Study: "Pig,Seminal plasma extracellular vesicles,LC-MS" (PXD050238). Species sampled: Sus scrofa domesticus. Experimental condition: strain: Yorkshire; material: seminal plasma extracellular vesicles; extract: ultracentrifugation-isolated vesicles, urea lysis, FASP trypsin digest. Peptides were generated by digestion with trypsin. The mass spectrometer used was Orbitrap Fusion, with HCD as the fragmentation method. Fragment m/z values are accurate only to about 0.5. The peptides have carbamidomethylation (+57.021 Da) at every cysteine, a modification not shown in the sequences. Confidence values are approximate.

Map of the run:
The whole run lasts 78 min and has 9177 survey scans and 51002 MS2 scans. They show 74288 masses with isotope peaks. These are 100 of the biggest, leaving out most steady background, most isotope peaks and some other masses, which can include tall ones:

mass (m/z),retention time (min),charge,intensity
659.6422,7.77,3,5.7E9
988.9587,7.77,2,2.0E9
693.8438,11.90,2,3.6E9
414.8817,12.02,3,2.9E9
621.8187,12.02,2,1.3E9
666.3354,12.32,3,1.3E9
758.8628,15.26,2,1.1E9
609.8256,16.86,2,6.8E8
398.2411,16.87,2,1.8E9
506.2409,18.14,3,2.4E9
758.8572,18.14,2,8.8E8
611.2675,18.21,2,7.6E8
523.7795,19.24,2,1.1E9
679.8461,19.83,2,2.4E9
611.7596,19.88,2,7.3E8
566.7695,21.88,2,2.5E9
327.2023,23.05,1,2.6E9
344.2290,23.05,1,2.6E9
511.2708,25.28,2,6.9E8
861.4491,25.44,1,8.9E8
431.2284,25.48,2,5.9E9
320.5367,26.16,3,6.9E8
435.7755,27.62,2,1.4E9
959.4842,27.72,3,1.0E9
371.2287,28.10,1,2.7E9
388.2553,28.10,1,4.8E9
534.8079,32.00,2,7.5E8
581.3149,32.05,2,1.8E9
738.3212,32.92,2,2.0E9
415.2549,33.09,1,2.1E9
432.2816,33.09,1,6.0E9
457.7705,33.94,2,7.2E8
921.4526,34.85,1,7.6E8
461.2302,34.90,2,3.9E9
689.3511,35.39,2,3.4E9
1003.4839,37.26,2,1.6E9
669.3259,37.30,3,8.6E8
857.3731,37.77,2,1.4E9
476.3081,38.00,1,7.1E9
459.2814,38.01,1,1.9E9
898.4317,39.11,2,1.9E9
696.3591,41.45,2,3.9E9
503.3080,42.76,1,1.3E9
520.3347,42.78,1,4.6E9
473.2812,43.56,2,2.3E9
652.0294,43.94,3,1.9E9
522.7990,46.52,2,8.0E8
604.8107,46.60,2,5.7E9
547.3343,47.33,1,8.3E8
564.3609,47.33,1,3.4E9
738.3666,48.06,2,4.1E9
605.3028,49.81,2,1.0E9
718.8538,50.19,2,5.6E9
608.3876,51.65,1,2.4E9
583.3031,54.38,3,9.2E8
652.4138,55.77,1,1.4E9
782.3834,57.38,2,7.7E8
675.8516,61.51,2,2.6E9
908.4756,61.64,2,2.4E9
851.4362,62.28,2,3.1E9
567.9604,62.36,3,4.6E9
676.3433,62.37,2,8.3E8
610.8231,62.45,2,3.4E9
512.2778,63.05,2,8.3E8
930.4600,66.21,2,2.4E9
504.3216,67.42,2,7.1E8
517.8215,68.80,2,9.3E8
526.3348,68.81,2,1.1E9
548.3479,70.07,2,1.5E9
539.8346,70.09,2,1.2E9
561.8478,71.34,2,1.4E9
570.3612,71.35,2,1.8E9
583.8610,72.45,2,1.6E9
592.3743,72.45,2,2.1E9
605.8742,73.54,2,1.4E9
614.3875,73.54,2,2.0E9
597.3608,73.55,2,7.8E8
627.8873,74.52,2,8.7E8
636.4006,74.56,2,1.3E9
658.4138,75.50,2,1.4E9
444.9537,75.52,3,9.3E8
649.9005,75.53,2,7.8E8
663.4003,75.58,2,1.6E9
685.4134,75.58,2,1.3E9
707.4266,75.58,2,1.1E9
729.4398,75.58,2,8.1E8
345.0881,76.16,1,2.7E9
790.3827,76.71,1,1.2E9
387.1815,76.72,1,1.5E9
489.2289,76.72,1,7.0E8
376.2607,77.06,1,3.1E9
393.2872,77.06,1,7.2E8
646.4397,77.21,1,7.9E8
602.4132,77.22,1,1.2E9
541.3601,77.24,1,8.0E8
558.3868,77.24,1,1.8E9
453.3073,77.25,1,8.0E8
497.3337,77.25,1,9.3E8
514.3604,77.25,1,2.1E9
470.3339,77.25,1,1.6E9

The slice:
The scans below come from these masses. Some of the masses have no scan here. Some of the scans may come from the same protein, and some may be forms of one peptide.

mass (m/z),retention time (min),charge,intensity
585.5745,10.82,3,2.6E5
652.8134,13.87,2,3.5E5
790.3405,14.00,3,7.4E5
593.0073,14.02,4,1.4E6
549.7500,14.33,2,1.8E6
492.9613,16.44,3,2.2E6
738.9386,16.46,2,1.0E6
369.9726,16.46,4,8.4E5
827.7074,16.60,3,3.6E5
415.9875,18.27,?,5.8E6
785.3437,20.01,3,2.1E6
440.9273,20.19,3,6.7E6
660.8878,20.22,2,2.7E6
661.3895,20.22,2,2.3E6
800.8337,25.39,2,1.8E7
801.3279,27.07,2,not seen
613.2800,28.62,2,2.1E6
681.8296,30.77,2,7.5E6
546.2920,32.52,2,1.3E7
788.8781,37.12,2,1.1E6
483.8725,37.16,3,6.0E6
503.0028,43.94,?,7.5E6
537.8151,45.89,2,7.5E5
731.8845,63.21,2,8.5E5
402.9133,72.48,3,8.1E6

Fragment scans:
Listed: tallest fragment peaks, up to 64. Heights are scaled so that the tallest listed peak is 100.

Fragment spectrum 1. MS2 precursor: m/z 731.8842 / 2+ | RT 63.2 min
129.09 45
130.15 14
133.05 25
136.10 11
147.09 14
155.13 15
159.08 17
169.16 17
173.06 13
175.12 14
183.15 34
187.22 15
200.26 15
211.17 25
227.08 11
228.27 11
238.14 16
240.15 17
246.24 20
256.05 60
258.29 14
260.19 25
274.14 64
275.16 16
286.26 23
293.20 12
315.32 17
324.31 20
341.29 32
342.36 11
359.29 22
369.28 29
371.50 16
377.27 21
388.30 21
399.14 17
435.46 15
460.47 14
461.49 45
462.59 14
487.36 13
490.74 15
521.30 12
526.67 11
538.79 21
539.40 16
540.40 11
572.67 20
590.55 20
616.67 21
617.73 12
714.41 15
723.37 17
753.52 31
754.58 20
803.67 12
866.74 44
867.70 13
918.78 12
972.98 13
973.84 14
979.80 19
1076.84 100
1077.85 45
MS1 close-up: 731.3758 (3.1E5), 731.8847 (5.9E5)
Peak identities:
ion	m/z
y_3 +WQK	461.49
y_4 +E	590.55
y_5 +Y	753.52
y_6 +L	866.74
y_7 +L	979.80
y_8 +P	1076.84
b_2 +EG	187.22
b_3 +S	274.14
a_3	246.24
prec-H2O++	723.37
y_3 isotope	462.59
y_6 isotope	867.70
y_8 isotope	1077.85
Ranking:
1. EGSLPLLYEWQK, 99%
From: CXADR Ig-like cell adhesion molecule (CXADR, A0A4X1UIP0)

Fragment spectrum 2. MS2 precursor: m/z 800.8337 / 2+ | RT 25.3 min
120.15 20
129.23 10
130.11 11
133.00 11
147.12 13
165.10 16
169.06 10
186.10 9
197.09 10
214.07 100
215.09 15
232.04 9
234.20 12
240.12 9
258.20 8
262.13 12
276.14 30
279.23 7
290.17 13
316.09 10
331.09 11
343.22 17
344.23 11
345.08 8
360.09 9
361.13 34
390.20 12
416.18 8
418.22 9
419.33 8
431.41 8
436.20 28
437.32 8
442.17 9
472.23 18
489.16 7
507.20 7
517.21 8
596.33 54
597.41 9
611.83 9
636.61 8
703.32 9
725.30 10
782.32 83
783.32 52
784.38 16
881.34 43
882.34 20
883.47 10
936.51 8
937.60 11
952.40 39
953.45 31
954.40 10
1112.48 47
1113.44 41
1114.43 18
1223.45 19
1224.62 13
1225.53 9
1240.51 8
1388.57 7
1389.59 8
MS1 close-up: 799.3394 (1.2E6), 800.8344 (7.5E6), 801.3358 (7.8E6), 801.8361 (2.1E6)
Peak identities:
ion	m/z
y_1 +K	147.12
y_2 +E	276.14
y_3 +C	436.20
y_4 +C	596.33
y_5 +E	725.30
y_6 +G	782.32
y_7 +V	881.34
y_8 +A	952.40
y_9 +C	1112.48
y_10 +Q	1240.51
b_2 +VN	214.07
b_3 +F	361.13
b_4 +Q	489.16
y_1-NH3	130.11
y_2-H2O	258.20
y_3-H2O	418.22
y_10-NH3	1223.45
b_2-NH3	197.09
b_3-H2O	343.22
b_4-NH3	472.23
b_6-NH3	703.32
a_2	186.10
F immonium	120.15
y_3 isotope	437.32
y_4 isotope	597.41
y_6 isotope	783.32
y_7 isotope	882.34
y_9 isotope	1113.44
y_10-NH3 isotope	1224.62
Ranking:
1. VNFQCAVGECCEK, 99%
From: ADAM metallopeptidase domain 28 (ADAM28, A0A0B8S0C4)

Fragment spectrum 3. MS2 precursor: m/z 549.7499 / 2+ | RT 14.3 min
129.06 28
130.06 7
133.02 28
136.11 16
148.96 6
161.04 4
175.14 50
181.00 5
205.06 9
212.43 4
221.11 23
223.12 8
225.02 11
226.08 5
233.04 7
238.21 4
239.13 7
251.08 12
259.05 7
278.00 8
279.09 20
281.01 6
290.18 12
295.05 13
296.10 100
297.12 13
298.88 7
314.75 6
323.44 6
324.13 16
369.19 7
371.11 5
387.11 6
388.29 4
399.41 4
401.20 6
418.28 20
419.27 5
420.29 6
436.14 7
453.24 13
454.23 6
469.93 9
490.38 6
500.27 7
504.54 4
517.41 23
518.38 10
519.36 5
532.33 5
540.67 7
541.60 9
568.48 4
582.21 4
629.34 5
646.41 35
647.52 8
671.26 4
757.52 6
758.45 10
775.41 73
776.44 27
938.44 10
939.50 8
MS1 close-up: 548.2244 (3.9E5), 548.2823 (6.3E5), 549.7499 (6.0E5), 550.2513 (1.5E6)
Peak identities:
ion	m/z
y_1 +R	175.14
y_2 +D	290.18
y_3 +Y	453.24
y_4 +E	582.21
y_6++ +QE	420.29
b_4	517.41
b_5 +E	646.41
y_3-NH3	436.14
b_3-NH3	371.11
b_4-NH3	500.27
b_5-NH3	629.34
Y immonium	136.11
b_4 isotope	518.38
b_5 isotope	647.52
Ranking:
1. KMQEEYDR, 99%
From: Gamma-interferon-inducible protein 16 isoform 1 (A0A286ZSP8)

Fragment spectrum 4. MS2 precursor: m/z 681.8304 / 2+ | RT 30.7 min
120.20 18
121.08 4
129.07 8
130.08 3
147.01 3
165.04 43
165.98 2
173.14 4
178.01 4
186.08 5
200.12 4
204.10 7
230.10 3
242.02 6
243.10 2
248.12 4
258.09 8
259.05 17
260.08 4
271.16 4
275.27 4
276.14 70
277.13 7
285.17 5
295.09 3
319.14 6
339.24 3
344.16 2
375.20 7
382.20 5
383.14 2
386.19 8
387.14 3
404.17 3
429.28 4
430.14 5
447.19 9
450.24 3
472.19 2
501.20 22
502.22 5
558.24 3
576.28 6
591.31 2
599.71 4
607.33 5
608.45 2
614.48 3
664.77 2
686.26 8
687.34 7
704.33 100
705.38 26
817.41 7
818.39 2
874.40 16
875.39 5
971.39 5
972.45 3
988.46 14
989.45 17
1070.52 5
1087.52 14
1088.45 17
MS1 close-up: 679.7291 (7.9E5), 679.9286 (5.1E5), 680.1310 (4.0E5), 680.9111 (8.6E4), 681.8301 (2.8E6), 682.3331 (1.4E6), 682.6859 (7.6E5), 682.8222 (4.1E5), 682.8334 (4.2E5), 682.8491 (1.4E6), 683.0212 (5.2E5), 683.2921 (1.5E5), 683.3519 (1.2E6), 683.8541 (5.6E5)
Peak identities:
ion	m/z
y_1 +K	147.01
y_2 +G	204.10
y_3 +D	319.14
y_4 +Q	447.19
y_5 +C	607.33
y_6 +P	704.33
y_7 +L	817.41
y_8 +G	874.40
y_9 +N	988.46
y_10 +V	1087.52
b_2 +FQ	276.14
b_3 +V	375.20
y_1-H2O	129.07
y_2-H2O	186.08
y_4-NH3	430.14
y_6-H2O	686.26
y_9-NH3	971.39
y_10-NH3	1070.52
b_2-H2O	258.09
b_2-NH3	259.05
b_4-NH3	472.19
a_2	248.12
y_6 isotope	705.38
y_7 isotope	818.39
y_8 isotope	875.39
y_9-NH3 isotope	972.45
Ranking:
1. FQVNGLPCQDGK, 99%
From: ADAM metallopeptidase domain 28 (ADAM28, A0A0B8S0C4)

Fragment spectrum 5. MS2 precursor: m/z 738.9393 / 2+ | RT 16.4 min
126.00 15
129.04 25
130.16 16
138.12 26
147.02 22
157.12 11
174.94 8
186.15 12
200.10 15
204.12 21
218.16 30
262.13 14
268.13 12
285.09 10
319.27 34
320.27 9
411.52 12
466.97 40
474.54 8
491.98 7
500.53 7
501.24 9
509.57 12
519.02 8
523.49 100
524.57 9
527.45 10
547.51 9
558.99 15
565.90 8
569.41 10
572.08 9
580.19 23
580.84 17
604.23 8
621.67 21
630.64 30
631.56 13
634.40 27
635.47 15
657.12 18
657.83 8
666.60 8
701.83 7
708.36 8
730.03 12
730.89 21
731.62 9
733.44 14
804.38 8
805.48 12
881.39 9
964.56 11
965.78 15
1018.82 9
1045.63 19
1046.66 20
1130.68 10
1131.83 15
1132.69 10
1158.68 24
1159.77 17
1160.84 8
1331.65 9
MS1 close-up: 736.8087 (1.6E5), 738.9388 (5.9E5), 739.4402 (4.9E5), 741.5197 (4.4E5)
Peak identities:
ion	m/z
y_1 +K	147.02
y_2 +A	218.16
y_3 +T	319.27
b_2 +RK	285.09
b_5 +PHD	634.40
b_6 +V	733.44
b_7 +A	804.38
b_8++ +Q	466.97
b_9 +L	1045.63
b_9++	523.49
b_10 +I	1158.68
b_11++ +T	630.64
y_2-H2O	200.10
b_2-NH3	268.13
b_4-H2O	501.24
a_10	1130.68
a_1 or y_1-H2O	129.04
prec-H2O++	730.03
b_5 isotope	635.47
b_10 isotope	1159.77
Ranking:
1. RKPHDVAQLITAK, 99%
From: ADAM metallopeptidase domain 28 (ADAM28, A0A0B8S0C4)

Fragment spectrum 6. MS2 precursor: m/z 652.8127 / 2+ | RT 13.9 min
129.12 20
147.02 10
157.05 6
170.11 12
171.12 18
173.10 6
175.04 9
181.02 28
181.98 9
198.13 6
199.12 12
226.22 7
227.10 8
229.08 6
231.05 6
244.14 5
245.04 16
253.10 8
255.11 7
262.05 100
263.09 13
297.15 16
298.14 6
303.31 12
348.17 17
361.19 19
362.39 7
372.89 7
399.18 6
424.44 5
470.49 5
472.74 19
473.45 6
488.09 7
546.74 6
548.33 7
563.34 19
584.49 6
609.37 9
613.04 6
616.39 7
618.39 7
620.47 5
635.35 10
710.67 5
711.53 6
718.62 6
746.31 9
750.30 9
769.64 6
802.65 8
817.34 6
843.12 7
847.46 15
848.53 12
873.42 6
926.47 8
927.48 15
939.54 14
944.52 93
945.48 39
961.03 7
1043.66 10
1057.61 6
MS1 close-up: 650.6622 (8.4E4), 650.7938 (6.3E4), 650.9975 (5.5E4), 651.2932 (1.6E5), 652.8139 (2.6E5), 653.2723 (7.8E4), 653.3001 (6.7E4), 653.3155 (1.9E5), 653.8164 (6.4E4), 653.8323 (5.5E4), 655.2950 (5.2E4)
Peak identities:
ion	m/z
y_1 +K	147.02
y_3 +NS	348.17
y_5 +SL	548.33
y_6 +S	635.35
y_7 +D	750.30
y_8 +P	847.46
y_9 +P	944.52
y_9++	472.74
y_10 +V	1043.66
b_2 +NM(ox)	262.05
b_3 +V	361.19
y_1-H2O	129.12
y_6-NH3	618.39
y_9-H2O	926.47
y_9-NH3	927.48
b_2-H2O	244.14
b_2-NH3	245.04
b_3 isotope	362.39
y_9 isotope	945.48
Ranking:
1. NM(ox)VPPDSSLNSK, 99%
From: ADAM metallopeptidase domain 28 (ADAM28, A0A0B8S0C4)

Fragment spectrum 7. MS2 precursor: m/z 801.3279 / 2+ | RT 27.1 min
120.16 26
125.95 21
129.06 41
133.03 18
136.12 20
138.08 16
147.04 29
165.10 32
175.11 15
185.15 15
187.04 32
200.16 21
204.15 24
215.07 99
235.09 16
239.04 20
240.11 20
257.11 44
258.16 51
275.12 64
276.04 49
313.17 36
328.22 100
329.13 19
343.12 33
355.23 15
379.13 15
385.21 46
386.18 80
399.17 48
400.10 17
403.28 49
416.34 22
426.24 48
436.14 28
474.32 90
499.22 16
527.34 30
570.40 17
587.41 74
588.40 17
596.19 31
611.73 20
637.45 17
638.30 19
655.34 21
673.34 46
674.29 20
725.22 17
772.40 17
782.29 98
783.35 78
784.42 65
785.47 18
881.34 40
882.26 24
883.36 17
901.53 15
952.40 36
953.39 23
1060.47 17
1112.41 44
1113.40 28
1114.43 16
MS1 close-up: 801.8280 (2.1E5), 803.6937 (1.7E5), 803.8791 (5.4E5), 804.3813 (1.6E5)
Relative to scan 2, this peptide measures about 0.99 Da heavier. The peaks in common include that scan's y_1, y_3, y_4, y_5, y_6, y_7, y_8 and y_9.
Peak identities:
ion	m/z
y_1 +K	147.04
y_3 +CE	436.14
y_4 +C	596.19
y_5 +E	725.22
y_6 +G	782.29
y_7 +V	881.34
y_8 +A	952.40
y_9 +C	1112.41
b_2 +VN(deam)	215.07
y_1-H2O	129.06
a_2	187.04
F immonium	120.16
y_7 isotope	882.26
y_8 isotope	953.39
y_9 isotope	1113.40
Ranking:
1. VN(deam)FQCAVGECCEK, 90%
From: ADAM metallopeptidase domain 28 (ADAM28, A0A0B8S0C4)

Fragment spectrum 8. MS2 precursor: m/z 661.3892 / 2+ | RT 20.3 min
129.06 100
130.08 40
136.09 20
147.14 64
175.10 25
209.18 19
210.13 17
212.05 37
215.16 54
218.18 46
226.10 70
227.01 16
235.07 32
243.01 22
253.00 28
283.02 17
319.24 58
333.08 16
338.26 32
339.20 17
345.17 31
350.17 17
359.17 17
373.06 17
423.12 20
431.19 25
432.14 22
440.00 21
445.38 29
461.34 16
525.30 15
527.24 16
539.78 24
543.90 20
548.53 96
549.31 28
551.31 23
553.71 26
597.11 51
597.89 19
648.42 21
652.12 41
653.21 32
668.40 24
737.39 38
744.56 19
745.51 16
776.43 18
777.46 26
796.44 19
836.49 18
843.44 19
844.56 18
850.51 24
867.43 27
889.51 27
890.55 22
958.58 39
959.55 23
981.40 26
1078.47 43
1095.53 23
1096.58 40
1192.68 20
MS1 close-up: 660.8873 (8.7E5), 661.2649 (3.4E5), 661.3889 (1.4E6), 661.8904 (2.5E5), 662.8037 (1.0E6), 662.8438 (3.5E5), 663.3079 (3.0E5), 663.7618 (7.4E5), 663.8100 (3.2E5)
Peak identities:
ion	m/z
y_1 +K	147.14
y_2 +A	218.18
y_3 +T	319.24
y_7	744.56
y_8 +V	843.44
y_9 +D	958.58
y_10 +H	1095.53
y_10++	548.53
y_11 +P	1192.68
y_11++	597.11
b_2 +KP	226.10
b_6	648.42
b_7 +Q	776.43
b_8 +L	889.51
b_8++	445.38
y_1-H2O	129.06
b_2-NH3	209.18
b_3-H2O	345.17
prec-H2O++	652.12
y_9 isotope	959.55
Ranking:
1. KPHDVAQLITAK via the M+1 peak, 99%
From: ADAM metallopeptidase domain 28 (ADAM28, A0A0B8S0C4)

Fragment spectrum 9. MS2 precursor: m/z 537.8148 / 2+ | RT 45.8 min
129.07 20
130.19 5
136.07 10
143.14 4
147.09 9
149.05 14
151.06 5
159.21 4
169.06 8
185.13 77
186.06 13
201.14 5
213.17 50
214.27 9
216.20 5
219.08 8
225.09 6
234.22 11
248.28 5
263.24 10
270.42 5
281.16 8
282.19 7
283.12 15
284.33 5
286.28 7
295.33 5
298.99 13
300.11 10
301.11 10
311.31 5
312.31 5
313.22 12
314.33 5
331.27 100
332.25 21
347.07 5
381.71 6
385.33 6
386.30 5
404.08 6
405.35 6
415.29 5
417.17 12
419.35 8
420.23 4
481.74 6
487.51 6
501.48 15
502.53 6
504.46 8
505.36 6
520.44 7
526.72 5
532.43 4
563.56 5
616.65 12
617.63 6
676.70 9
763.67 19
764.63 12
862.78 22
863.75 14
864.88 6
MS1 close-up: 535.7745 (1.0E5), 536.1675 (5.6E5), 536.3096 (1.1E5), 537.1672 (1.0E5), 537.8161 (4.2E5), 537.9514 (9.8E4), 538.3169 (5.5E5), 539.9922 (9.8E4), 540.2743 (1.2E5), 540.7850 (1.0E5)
Peak identities:
ion	m/z
y_1 +K	147.09
y_2 +S	234.22
y_3 +P	331.27
y_5 +GI	501.48
y_6 +D	616.65
y_7 +F	763.67
y_8 +V	862.78
b_2 +VI	213.17
b_3 +V	312.31
y_1-H2O	129.07
y_2-H2O	216.20
y_3-H2O	313.22
a_2	185.13
y_5 isotope	502.53
y_6 isotope	617.63
y_7 isotope	764.63
y_8 isotope	863.75
Ranking:
1. VIVFDGIPSK, 99%
From: ATP-binding cassette sub-family E member 1 (ABCE1, A0A5G2QNL9)

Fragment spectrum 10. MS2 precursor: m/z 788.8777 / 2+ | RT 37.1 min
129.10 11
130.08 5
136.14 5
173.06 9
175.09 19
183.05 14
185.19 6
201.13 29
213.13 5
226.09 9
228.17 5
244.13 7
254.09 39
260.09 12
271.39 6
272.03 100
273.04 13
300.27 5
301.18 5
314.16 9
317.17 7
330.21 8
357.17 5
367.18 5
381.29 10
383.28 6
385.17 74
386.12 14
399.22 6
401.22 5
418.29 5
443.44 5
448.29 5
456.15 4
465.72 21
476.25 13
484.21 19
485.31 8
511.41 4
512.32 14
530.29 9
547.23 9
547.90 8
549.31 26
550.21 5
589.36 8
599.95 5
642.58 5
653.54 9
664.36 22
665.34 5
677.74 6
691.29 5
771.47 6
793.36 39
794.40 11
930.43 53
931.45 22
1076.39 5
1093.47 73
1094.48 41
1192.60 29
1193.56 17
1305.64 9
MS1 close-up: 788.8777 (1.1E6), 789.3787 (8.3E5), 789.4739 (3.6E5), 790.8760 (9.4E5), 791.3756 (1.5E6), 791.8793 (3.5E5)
Peak identities:
ion	m/z
y_1 +R	175.09
y_3 +AA	317.17
y_4 +T	418.29
y_5 +M	549.31
y_6 +D	664.36
y_7 +E	793.36
y_8 +H	930.43
y_8++	465.72
y_9 +Y	1093.47
y_9++	547.23
y_10 +V	1192.60
y_11 +L	1305.64
y_11++	653.54
b_2 +(ac)-GT	201.13
b_3 +A	272.03
b_4 +L	385.17
b_5 +V	484.21
y_2-H2O	228.17
y_3-NH3	300.27
y_4-NH3	401.22
y_9-NH3	1076.39
b_2-H2O	183.05
b_3-H2O	254.09
b_4-H2O	367.18
a_2	173.06
a_3	244.13
a_4	357.17
Y immonium	136.14
b_4 isotope	386.12
b_5 isotope	485.31
y_5 isotope	550.21
y_6 isotope	665.34
y_7 isotope	794.40
y_8 isotope	931.45
y_9 isotope	1094.48
y_10 isotope	1193.56
Ranking:
1. (ac)-GTALVYHEDMTAAR, 99%
From: Histone deacetylase 10 (HDAC10, A0A4X1UQB1)

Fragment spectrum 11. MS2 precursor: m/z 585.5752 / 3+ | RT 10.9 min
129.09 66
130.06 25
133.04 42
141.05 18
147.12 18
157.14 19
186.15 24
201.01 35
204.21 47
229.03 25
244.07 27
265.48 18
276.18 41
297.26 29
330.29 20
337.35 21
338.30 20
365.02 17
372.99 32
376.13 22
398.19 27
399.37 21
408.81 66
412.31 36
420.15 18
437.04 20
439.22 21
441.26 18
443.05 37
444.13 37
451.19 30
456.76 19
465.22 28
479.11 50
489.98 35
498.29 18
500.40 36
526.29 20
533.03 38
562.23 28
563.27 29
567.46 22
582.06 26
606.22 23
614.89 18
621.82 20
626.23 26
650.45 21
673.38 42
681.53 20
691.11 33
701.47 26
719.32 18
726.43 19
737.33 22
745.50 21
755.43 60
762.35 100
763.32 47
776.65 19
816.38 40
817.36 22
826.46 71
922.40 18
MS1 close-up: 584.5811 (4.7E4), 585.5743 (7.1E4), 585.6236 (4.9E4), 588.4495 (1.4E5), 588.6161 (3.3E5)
Peak identities:
ion	m/z
y_1 +K	147.12
y_2 +G	204.21
y_4 +CD	479.11
y_5 +M(ox)	626.23
y_6 +E	755.43
y_7 +A	826.46
b_3 +PAK	297.26
b_4 +D	412.31
b_6 +EC	701.47
b_7 +D	816.38
b_7++	408.81
b_8++ +L	465.22
b_13++	776.65
y_1-H2O	129.09
y_2-H2O	186.15
y_6-H2O	737.33
y_8-NH3	922.40
b_7 isotope	817.36
Ranking:
1. PAKDECDLAEM(ox)CDGK, 99%
From: ADAM metallopeptidase domain 28 (ADAM28, A0A0B8S0C4)

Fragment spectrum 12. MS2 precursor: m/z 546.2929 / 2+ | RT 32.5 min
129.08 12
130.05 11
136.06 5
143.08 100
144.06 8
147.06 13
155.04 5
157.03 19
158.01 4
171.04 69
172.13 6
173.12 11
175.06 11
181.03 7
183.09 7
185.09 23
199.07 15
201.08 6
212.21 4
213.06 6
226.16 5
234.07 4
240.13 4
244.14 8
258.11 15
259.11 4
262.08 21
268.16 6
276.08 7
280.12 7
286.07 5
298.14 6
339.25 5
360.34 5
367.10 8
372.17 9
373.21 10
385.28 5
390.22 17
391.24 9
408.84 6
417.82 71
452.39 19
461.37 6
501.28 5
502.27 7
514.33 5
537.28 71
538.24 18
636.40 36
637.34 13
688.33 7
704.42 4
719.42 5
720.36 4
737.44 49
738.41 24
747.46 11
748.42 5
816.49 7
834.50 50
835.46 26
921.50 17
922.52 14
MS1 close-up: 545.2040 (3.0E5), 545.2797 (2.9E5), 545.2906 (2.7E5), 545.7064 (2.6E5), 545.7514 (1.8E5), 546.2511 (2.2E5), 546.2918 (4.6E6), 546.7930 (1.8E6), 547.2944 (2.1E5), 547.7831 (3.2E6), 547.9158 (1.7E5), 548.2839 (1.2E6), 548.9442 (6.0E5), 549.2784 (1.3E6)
Peak identities:
ion	m/z
y_1 +K	147.06
y_2 +D	262.08
y_3 +Q	390.22
y_5 +VF	636.40
y_6 +T	737.44
y_7 +P	834.50
y_7++	417.82
y_8 +S	921.50
y_8++	461.37
b_2 +GL	171.04
b_3 +S	258.11
y_1-H2O	129.08
y_2-H2O	244.14
y_3-H2O	372.17
y_3-NH3	373.21
y_6-H2O	719.42
y_7-H2O	816.49
y_8-H2O++	452.39
b_3-H2O	240.13
a_2	143.08
y_5 isotope	637.34
y_6 isotope	738.41
y_7 isotope	835.46
Ranking:
1. GLSPTVFQDK, 99%
From: ADAM metallopeptidase domain 28 (ADAM28, A0A0B8S0C4)

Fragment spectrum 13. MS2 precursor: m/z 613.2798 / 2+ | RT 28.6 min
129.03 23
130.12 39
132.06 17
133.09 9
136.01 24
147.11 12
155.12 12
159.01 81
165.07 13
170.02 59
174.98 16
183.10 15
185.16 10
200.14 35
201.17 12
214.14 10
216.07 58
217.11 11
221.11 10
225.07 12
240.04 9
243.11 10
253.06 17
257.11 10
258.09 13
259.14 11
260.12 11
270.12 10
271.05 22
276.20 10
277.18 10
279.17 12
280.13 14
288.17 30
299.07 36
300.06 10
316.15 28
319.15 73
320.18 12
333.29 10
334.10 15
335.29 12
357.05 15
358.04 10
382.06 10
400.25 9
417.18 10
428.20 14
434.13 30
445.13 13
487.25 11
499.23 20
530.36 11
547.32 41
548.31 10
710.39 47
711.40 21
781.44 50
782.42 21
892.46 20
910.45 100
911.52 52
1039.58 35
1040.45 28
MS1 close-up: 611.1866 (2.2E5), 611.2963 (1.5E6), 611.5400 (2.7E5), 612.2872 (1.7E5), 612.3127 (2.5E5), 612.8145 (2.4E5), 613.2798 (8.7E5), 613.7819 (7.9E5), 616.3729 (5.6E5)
Peak identities:
ion	m/z
y_3 +SGR	319.15
y_4 +N(deam)	434.13
y_5 +I	547.32
y_6 +Y	710.39
y_7 +A	781.44
y_8 +E	910.45
y_9 +E	1039.58
b_2 +WE	316.15
b_3 +E	445.13
y_2-H2O	214.14
y_8-H2O	892.46
a_2	288.17
a_3 or y_4-NH3	417.18
Y immonium	136.01
y_5 isotope	548.31
y_6 isotope	711.40
y_7 isotope	782.42
y_8 isotope	911.52
y_9 isotope	1040.45
Ranking:
1. WEEAYIN(deam)SGR, 95%
From: PMIS2 transmembrane protein (A0A8D0Z5A1)

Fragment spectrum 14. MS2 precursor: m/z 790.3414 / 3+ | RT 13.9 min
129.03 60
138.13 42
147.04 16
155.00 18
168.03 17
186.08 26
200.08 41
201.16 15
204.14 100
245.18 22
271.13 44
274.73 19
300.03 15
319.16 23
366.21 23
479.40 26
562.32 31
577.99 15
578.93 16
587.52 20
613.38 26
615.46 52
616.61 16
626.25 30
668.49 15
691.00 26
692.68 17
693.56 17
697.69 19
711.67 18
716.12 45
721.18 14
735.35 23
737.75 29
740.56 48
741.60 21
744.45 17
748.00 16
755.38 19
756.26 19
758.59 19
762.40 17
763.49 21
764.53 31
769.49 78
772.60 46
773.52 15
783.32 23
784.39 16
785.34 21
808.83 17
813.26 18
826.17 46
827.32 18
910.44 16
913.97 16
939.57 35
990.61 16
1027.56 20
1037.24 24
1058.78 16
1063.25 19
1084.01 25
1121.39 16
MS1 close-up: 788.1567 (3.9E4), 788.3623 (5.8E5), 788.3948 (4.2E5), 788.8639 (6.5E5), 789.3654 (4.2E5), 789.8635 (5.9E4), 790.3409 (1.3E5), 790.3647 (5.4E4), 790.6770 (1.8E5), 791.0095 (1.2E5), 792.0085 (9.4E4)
Against scan 11, the neutral mass is about 614.30 Da heavier. Shared peaks include that scan's y_1, y_2, y_4, y_5 and y_7. Moved by the same mass, divided by the ion's charge: that scan's b_7++ to 716.12 (b_13++ here), b_8++ to 772.60 (b_14++ here).
Peak identities:
ion	m/z
y_1 +K	147.04
y_2 +G	204.14
y_3 +D	319.16
y_4 +C	479.40
y_5 +M(ox)	626.25
y_7 +AE	826.17
y_8 +L	939.57
y_19++	1121.39
y_19+++	748.00
b_2 +AG	129.03
b_3 +A	200.08
b_6 +VCR	615.46
b_8 +PA	783.32
b_13++	716.12
b_14++ +L	772.60
y_2-H2O	186.08
b_14-H2O++	763.49
y_6 or a_8	755.38
b_6 isotope	616.61
y_7 isotope	827.32
Ranking:
1. AGAVCRPAKDECDLAEM(ox)CDGK, 99%
From: ADAM metallopeptidase domain 28 (ADAM28, A0A0B8S0C4)

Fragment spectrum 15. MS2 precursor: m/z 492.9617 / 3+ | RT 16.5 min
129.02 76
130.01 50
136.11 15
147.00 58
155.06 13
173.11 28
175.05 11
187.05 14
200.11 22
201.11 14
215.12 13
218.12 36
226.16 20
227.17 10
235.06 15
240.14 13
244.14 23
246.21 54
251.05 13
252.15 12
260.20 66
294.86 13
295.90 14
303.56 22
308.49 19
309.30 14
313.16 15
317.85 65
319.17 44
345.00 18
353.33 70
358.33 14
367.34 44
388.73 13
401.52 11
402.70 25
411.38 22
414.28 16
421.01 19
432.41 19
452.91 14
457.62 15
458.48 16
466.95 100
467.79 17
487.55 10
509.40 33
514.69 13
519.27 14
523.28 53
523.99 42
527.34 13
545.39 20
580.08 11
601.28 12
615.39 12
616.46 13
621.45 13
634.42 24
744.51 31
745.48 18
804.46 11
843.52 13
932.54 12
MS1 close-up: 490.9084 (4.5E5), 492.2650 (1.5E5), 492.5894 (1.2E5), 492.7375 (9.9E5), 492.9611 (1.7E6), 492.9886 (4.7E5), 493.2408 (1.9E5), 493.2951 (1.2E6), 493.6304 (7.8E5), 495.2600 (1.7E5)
Same neutral mass as scan 5, at another charge and at about the same time. Shared peaks include scan 5's b_5, b_7, b_8++, b_9++, y_1, y_2 and y_3.
Peak identities:
ion	m/z
y_1 +K	147.00
y_2 +A	218.12
y_3 +T	319.17
y_4 +I	432.41
y_5 +L	545.39
y_7 +AQ	744.51
y_8 +V	843.52
b_4	519.27
b_4++	260.20
b_5 +D	634.42
b_5++	317.85
b_6++ +V	367.34
b_7 +A	804.46
b_7++	402.70
b_8 +Q	932.54
b_8++	466.95
b_9++ +L	523.28
b_10++ +I	580.08
y_2-H2O	200.11
y_4-H2O	414.28
y_5-H2O	527.34
b_6-H2O++	358.33
b_11-H2O++	621.45
a_1 or y_1-H2O	129.02
y_7 isotope	745.48
Ranking:
1. RKPHDVAQLITAK, 99%
From: ADAM metallopeptidase domain 28 (ADAM28, A0A0B8S0C4)

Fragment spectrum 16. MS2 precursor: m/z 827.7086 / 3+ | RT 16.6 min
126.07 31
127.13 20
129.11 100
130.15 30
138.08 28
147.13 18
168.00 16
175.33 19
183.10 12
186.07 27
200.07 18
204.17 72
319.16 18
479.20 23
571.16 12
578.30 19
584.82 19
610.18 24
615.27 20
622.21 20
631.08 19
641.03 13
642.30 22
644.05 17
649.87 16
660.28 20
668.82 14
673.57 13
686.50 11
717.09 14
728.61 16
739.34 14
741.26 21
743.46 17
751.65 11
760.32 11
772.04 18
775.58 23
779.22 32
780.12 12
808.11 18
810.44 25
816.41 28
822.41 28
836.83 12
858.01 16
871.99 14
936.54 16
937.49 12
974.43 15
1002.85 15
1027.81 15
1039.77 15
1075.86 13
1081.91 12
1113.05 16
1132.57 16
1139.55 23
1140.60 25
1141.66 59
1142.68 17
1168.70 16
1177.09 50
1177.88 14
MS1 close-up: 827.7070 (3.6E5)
Relative to scan 14, this peptide measures about 112.10 Da heavier. Recurring here: that scan's y_1, y_2, y_3 and y_4. Shifted by that mass, divided by the ion's charge: that scan's y_19++ to 1177.09 (y_21++ here).
Peak identities:
ion	m/z
y_1 +K	147.13
y_2 +G	204.17
y_3 +D	319.16
y_4 +C	479.20
y_5 +M	610.18
y_6 +E	739.34
y_7 +A	810.44
y_17++	1027.81
y_19++ +AV	1113.05
y_20++ +G	1141.66
y_21++ +A	1177.09
b_2 +KA	200.07
b_7	743.46
b_10 +PAK	1039.77
b_11++ +D	578.30
b_12++ +E	642.30
b_15++ +CDL	836.83
b_16++ +A	871.99
b_17++ +E	936.54
b_19++ +MC	1081.91
b_20++ +D	1139.55
y_2-H2O	186.07
b_2-NH3	183.10
b_3++ or y_1-H2O	129.11
Ranking:
1. KAGAVCRPAKDECDLAEMCDGK, 99%
From: ADAM metallopeptidase domain 28 (ADAM28, A0A0B8S0C4)

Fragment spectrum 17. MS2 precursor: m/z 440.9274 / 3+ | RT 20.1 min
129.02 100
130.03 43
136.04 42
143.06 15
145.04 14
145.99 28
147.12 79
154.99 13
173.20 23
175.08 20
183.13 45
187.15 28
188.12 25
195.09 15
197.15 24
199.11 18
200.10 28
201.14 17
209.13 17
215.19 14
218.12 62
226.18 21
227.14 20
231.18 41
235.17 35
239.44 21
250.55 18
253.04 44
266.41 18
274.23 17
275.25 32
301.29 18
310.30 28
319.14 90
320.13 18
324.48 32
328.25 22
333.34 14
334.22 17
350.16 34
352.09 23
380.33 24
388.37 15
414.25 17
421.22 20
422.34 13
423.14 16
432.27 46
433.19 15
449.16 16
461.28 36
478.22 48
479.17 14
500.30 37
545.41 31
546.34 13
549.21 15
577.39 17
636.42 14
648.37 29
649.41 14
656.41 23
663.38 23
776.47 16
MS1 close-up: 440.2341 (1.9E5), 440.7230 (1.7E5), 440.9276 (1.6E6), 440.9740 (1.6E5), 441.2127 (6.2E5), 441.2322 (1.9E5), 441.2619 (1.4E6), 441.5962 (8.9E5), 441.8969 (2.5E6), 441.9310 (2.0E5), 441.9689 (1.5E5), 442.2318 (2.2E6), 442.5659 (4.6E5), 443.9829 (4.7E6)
Relative to scan 15, this peptide measures about 156.10 Da lighter. Shared peaks include scan 15's y_1, y_2, y_3, y_4 and y_5. Moved by the same mass, divided by the ion's charge: that scan's b_5 to 478.22 (b_4 here), b_7 to 648.37 (b_6 here), b_7++ to 324.48 (b_6++ here), b_8 to 776.47 (b_7 here).
Peak identities:
ion	m/z
y_1 +K	147.12
y_2 +A	218.12
y_3 +T	319.14
y_4 +I	432.27
y_5 +L	545.41
b_2 +KP	226.18
b_4 +HD	478.22
b_5 +V	577.39
b_6 +A	648.37
b_6++	324.48
b_7 +Q	776.47
y_1-H2O	129.02
y_2-H2O	200.10
y_4-H2O	414.25
b_2-NH3	209.13
y_4 isotope	433.19
b_4 isotope	479.17
y_5 isotope	546.34
b_6 isotope	649.41
Ranking:
1. KPHDVAQLITAK, 99%
From: ADAM metallopeptidase domain 28 (ADAM28, A0A0B8S0C4)

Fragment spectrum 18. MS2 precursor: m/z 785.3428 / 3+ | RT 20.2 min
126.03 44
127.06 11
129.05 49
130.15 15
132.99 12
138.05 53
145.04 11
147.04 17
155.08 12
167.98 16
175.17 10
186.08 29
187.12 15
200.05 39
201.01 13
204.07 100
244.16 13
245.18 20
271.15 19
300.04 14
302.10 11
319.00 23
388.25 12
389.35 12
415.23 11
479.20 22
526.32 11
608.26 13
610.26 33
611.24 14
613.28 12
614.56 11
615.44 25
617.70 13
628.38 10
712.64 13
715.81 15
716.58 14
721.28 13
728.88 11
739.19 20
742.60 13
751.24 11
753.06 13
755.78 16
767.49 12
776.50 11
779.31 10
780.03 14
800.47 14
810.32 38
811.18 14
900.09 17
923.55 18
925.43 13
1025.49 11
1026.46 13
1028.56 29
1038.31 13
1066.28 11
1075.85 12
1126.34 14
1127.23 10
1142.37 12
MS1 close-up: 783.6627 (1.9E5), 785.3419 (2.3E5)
Peak identities:
ion	m/z
y_1 +K	147.04
y_2 +G	204.07
y_3 +D	319.00
y_4 +C	479.20
y_5 +M	610.26
y_6 +E	739.19
y_7 +A	810.32
y_8 +L	923.55
y_9 +D	1038.31
y_19+++	742.60
b_2 +AG	129.05
b_3 +A	200.05
b_6 +VCR	615.44
b_10	1026.46
b_13++ +ECD	715.81
y_2-H2O	186.08
y_3-NH3	302.10
y_6-H2O	721.28
prec-H2O+++	779.31
y_5 isotope	611.24
y_7 isotope	811.18
Ranking:
1. AGAVCRPAKDECDLAEMCDGK via the M+1 peak, 99%
From: ADAM metallopeptidase domain 28 (ADAM28, A0A0B8S0C4)

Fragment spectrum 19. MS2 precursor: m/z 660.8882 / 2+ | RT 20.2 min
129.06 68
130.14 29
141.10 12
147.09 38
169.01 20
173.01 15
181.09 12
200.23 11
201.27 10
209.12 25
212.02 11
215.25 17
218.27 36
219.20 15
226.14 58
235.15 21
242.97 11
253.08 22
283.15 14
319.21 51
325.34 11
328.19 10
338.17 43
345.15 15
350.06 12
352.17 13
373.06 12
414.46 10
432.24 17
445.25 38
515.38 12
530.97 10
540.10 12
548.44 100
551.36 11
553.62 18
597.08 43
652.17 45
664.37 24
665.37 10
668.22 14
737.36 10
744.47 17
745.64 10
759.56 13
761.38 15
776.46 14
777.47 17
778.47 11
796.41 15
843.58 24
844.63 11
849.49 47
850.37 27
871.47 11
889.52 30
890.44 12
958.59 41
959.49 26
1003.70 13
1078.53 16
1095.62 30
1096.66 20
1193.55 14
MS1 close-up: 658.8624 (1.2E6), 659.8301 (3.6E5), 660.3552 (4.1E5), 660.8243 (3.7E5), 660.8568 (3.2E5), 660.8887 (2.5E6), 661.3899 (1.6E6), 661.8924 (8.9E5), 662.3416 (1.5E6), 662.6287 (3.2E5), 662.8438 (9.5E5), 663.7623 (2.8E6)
The same neutral mass as scan 17, at another charge and at about the same time. Recurring here: that scan's b_2, b_7, y_1, y_2, y_3 and y_4.
Peak identities:
ion	m/z
y_1 +K	147.09
y_2 +A	218.27
y_3 +T	319.21
y_4 +I	432.24
y_7 +AQL	744.47
y_8 +V	843.58
y_9 +D	958.59
y_10 +H	1095.62
y_10++	548.44
y_11++ +P	597.08
b_2 +KP	226.14
b_7	776.46
b_8 +L	889.52
b_8++	445.25
y_1-H2O	129.06
y_2-H2O	200.23
b_2-NH3	209.12
b_3-H2O	345.15
b_8-H2O	871.47
prec-H2O++	652.17
y_7 isotope	745.64
y_8 isotope	844.63
b_8 isotope	890.44
y_9 isotope	959.49
y_10 isotope	1096.66
Ranking:
1. KPHDVAQLITAK, 99%
From: ADAM metallopeptidase domain 28 (ADAM28, A0A0B8S0C4)

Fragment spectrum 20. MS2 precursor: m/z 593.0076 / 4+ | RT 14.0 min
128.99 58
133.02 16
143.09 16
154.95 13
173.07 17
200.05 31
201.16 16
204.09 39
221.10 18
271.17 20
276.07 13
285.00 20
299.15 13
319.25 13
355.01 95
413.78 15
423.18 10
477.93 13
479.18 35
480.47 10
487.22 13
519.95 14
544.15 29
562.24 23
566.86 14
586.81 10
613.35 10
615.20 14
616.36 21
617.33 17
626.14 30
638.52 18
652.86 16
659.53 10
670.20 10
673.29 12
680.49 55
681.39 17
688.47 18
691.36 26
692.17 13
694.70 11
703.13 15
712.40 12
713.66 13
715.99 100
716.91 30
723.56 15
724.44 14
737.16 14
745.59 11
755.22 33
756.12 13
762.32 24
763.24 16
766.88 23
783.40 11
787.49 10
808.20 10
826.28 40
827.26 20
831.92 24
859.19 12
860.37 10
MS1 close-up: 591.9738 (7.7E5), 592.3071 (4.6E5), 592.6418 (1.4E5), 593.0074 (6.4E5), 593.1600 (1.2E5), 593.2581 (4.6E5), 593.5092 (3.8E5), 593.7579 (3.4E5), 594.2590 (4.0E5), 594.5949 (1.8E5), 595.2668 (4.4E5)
The same neutral mass as scan 14, in a different charge state and at about the same time. Shared peaks include scan 14's b_6, b_8, b_13++, y_2, y_3, y_4, y_5 and y_7.
Peak identities:
ion	m/z
y_2 +GK	204.09
y_3 +D	319.25
y_4 +C	479.18
y_5 +M(ox)	626.14
y_6 +E	755.22
y_7 +A	826.28
y_7++	413.78
b_2 +AG	128.99
b_3 +A	200.05
b_4 +V	299.15
b_6 +CR	615.20
b_7 +P	712.40
b_8 +A	783.40
b_13++	715.99
a_4	271.17
y_6 isotope	756.12
y_7 isotope	827.26
Ranking:
1. AGAVCRPAKDECDLAEM(ox)CDGK, 99%
From: ADAM metallopeptidase domain 28 (ADAM28, A0A0B8S0C4)

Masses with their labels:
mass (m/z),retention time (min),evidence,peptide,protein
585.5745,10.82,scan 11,PAKDECDLAEM(ox)CDGK,ADAM28
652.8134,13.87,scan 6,NM(ox)VPPDSSLNSK,ADAM28
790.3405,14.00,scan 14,AGAVCRPAKDECDLAEM(ox)CDGK,ADAM28
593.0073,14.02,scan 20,AGAVCRPAKDECDLAEM(ox)CDGK,ADAM28
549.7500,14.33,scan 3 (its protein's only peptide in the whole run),KMQEEYDR,Gamma-interferon-inducible protein 16 isoform 1 (A0A286ZSP8) (rests on one peptide)
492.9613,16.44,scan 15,RKPHDVAQLITAK,ADAM28
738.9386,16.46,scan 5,RKPHDVAQLITAK,ADAM28
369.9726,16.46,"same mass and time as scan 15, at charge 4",RKPHDVAQLITAK,ADAM28
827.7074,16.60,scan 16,KAGAVCRPAKDECDLAEMCDGK,ADAM28
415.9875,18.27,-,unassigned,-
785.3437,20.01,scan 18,AGAVCRPAKDECDLAEMCDGK via the M+1 peak,ADAM28
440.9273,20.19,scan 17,KPHDVAQLITAK,ADAM28
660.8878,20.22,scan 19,KPHDVAQLITAK,ADAM28
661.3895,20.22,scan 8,KPHDVAQLITAK via the M+1 peak,ADAM28
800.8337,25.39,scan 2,VNFQCAVGECCEK,ADAM28
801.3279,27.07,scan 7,VN(deam)FQCAVGECCEK,ADAM28
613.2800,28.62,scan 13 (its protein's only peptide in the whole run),WEEAYIN(deam)SGR,PMIS2 transmembrane protein (A0A8D0Z5A1) (rests on one peptide)
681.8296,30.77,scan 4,FQVNGLPCQDGK,ADAM28
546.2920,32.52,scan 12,GLSPTVFQDK,ADAM28
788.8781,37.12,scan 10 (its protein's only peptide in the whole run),(ac)-GTALVYHEDMTAAR,HDAC10 (rests on one peptide)
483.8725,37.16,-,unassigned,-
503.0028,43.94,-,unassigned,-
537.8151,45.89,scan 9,VIVFDGIPSK,ABCE1
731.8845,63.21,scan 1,EGSLPLLYEWQK,CXADR
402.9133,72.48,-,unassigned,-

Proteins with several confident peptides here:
- Scans 2, 4, 5, 6, 7, 8, 11, 12, 14, 15, 16, 17, 18, 19 and 20: 9 peptides of ADAM metallopeptidase domain 28 (ADAM28, A0A0B8S0C4). These scans cover residues 185-196, 288-300, 445-457, 462-483, 492-503 and 755-764 of its 776 residues.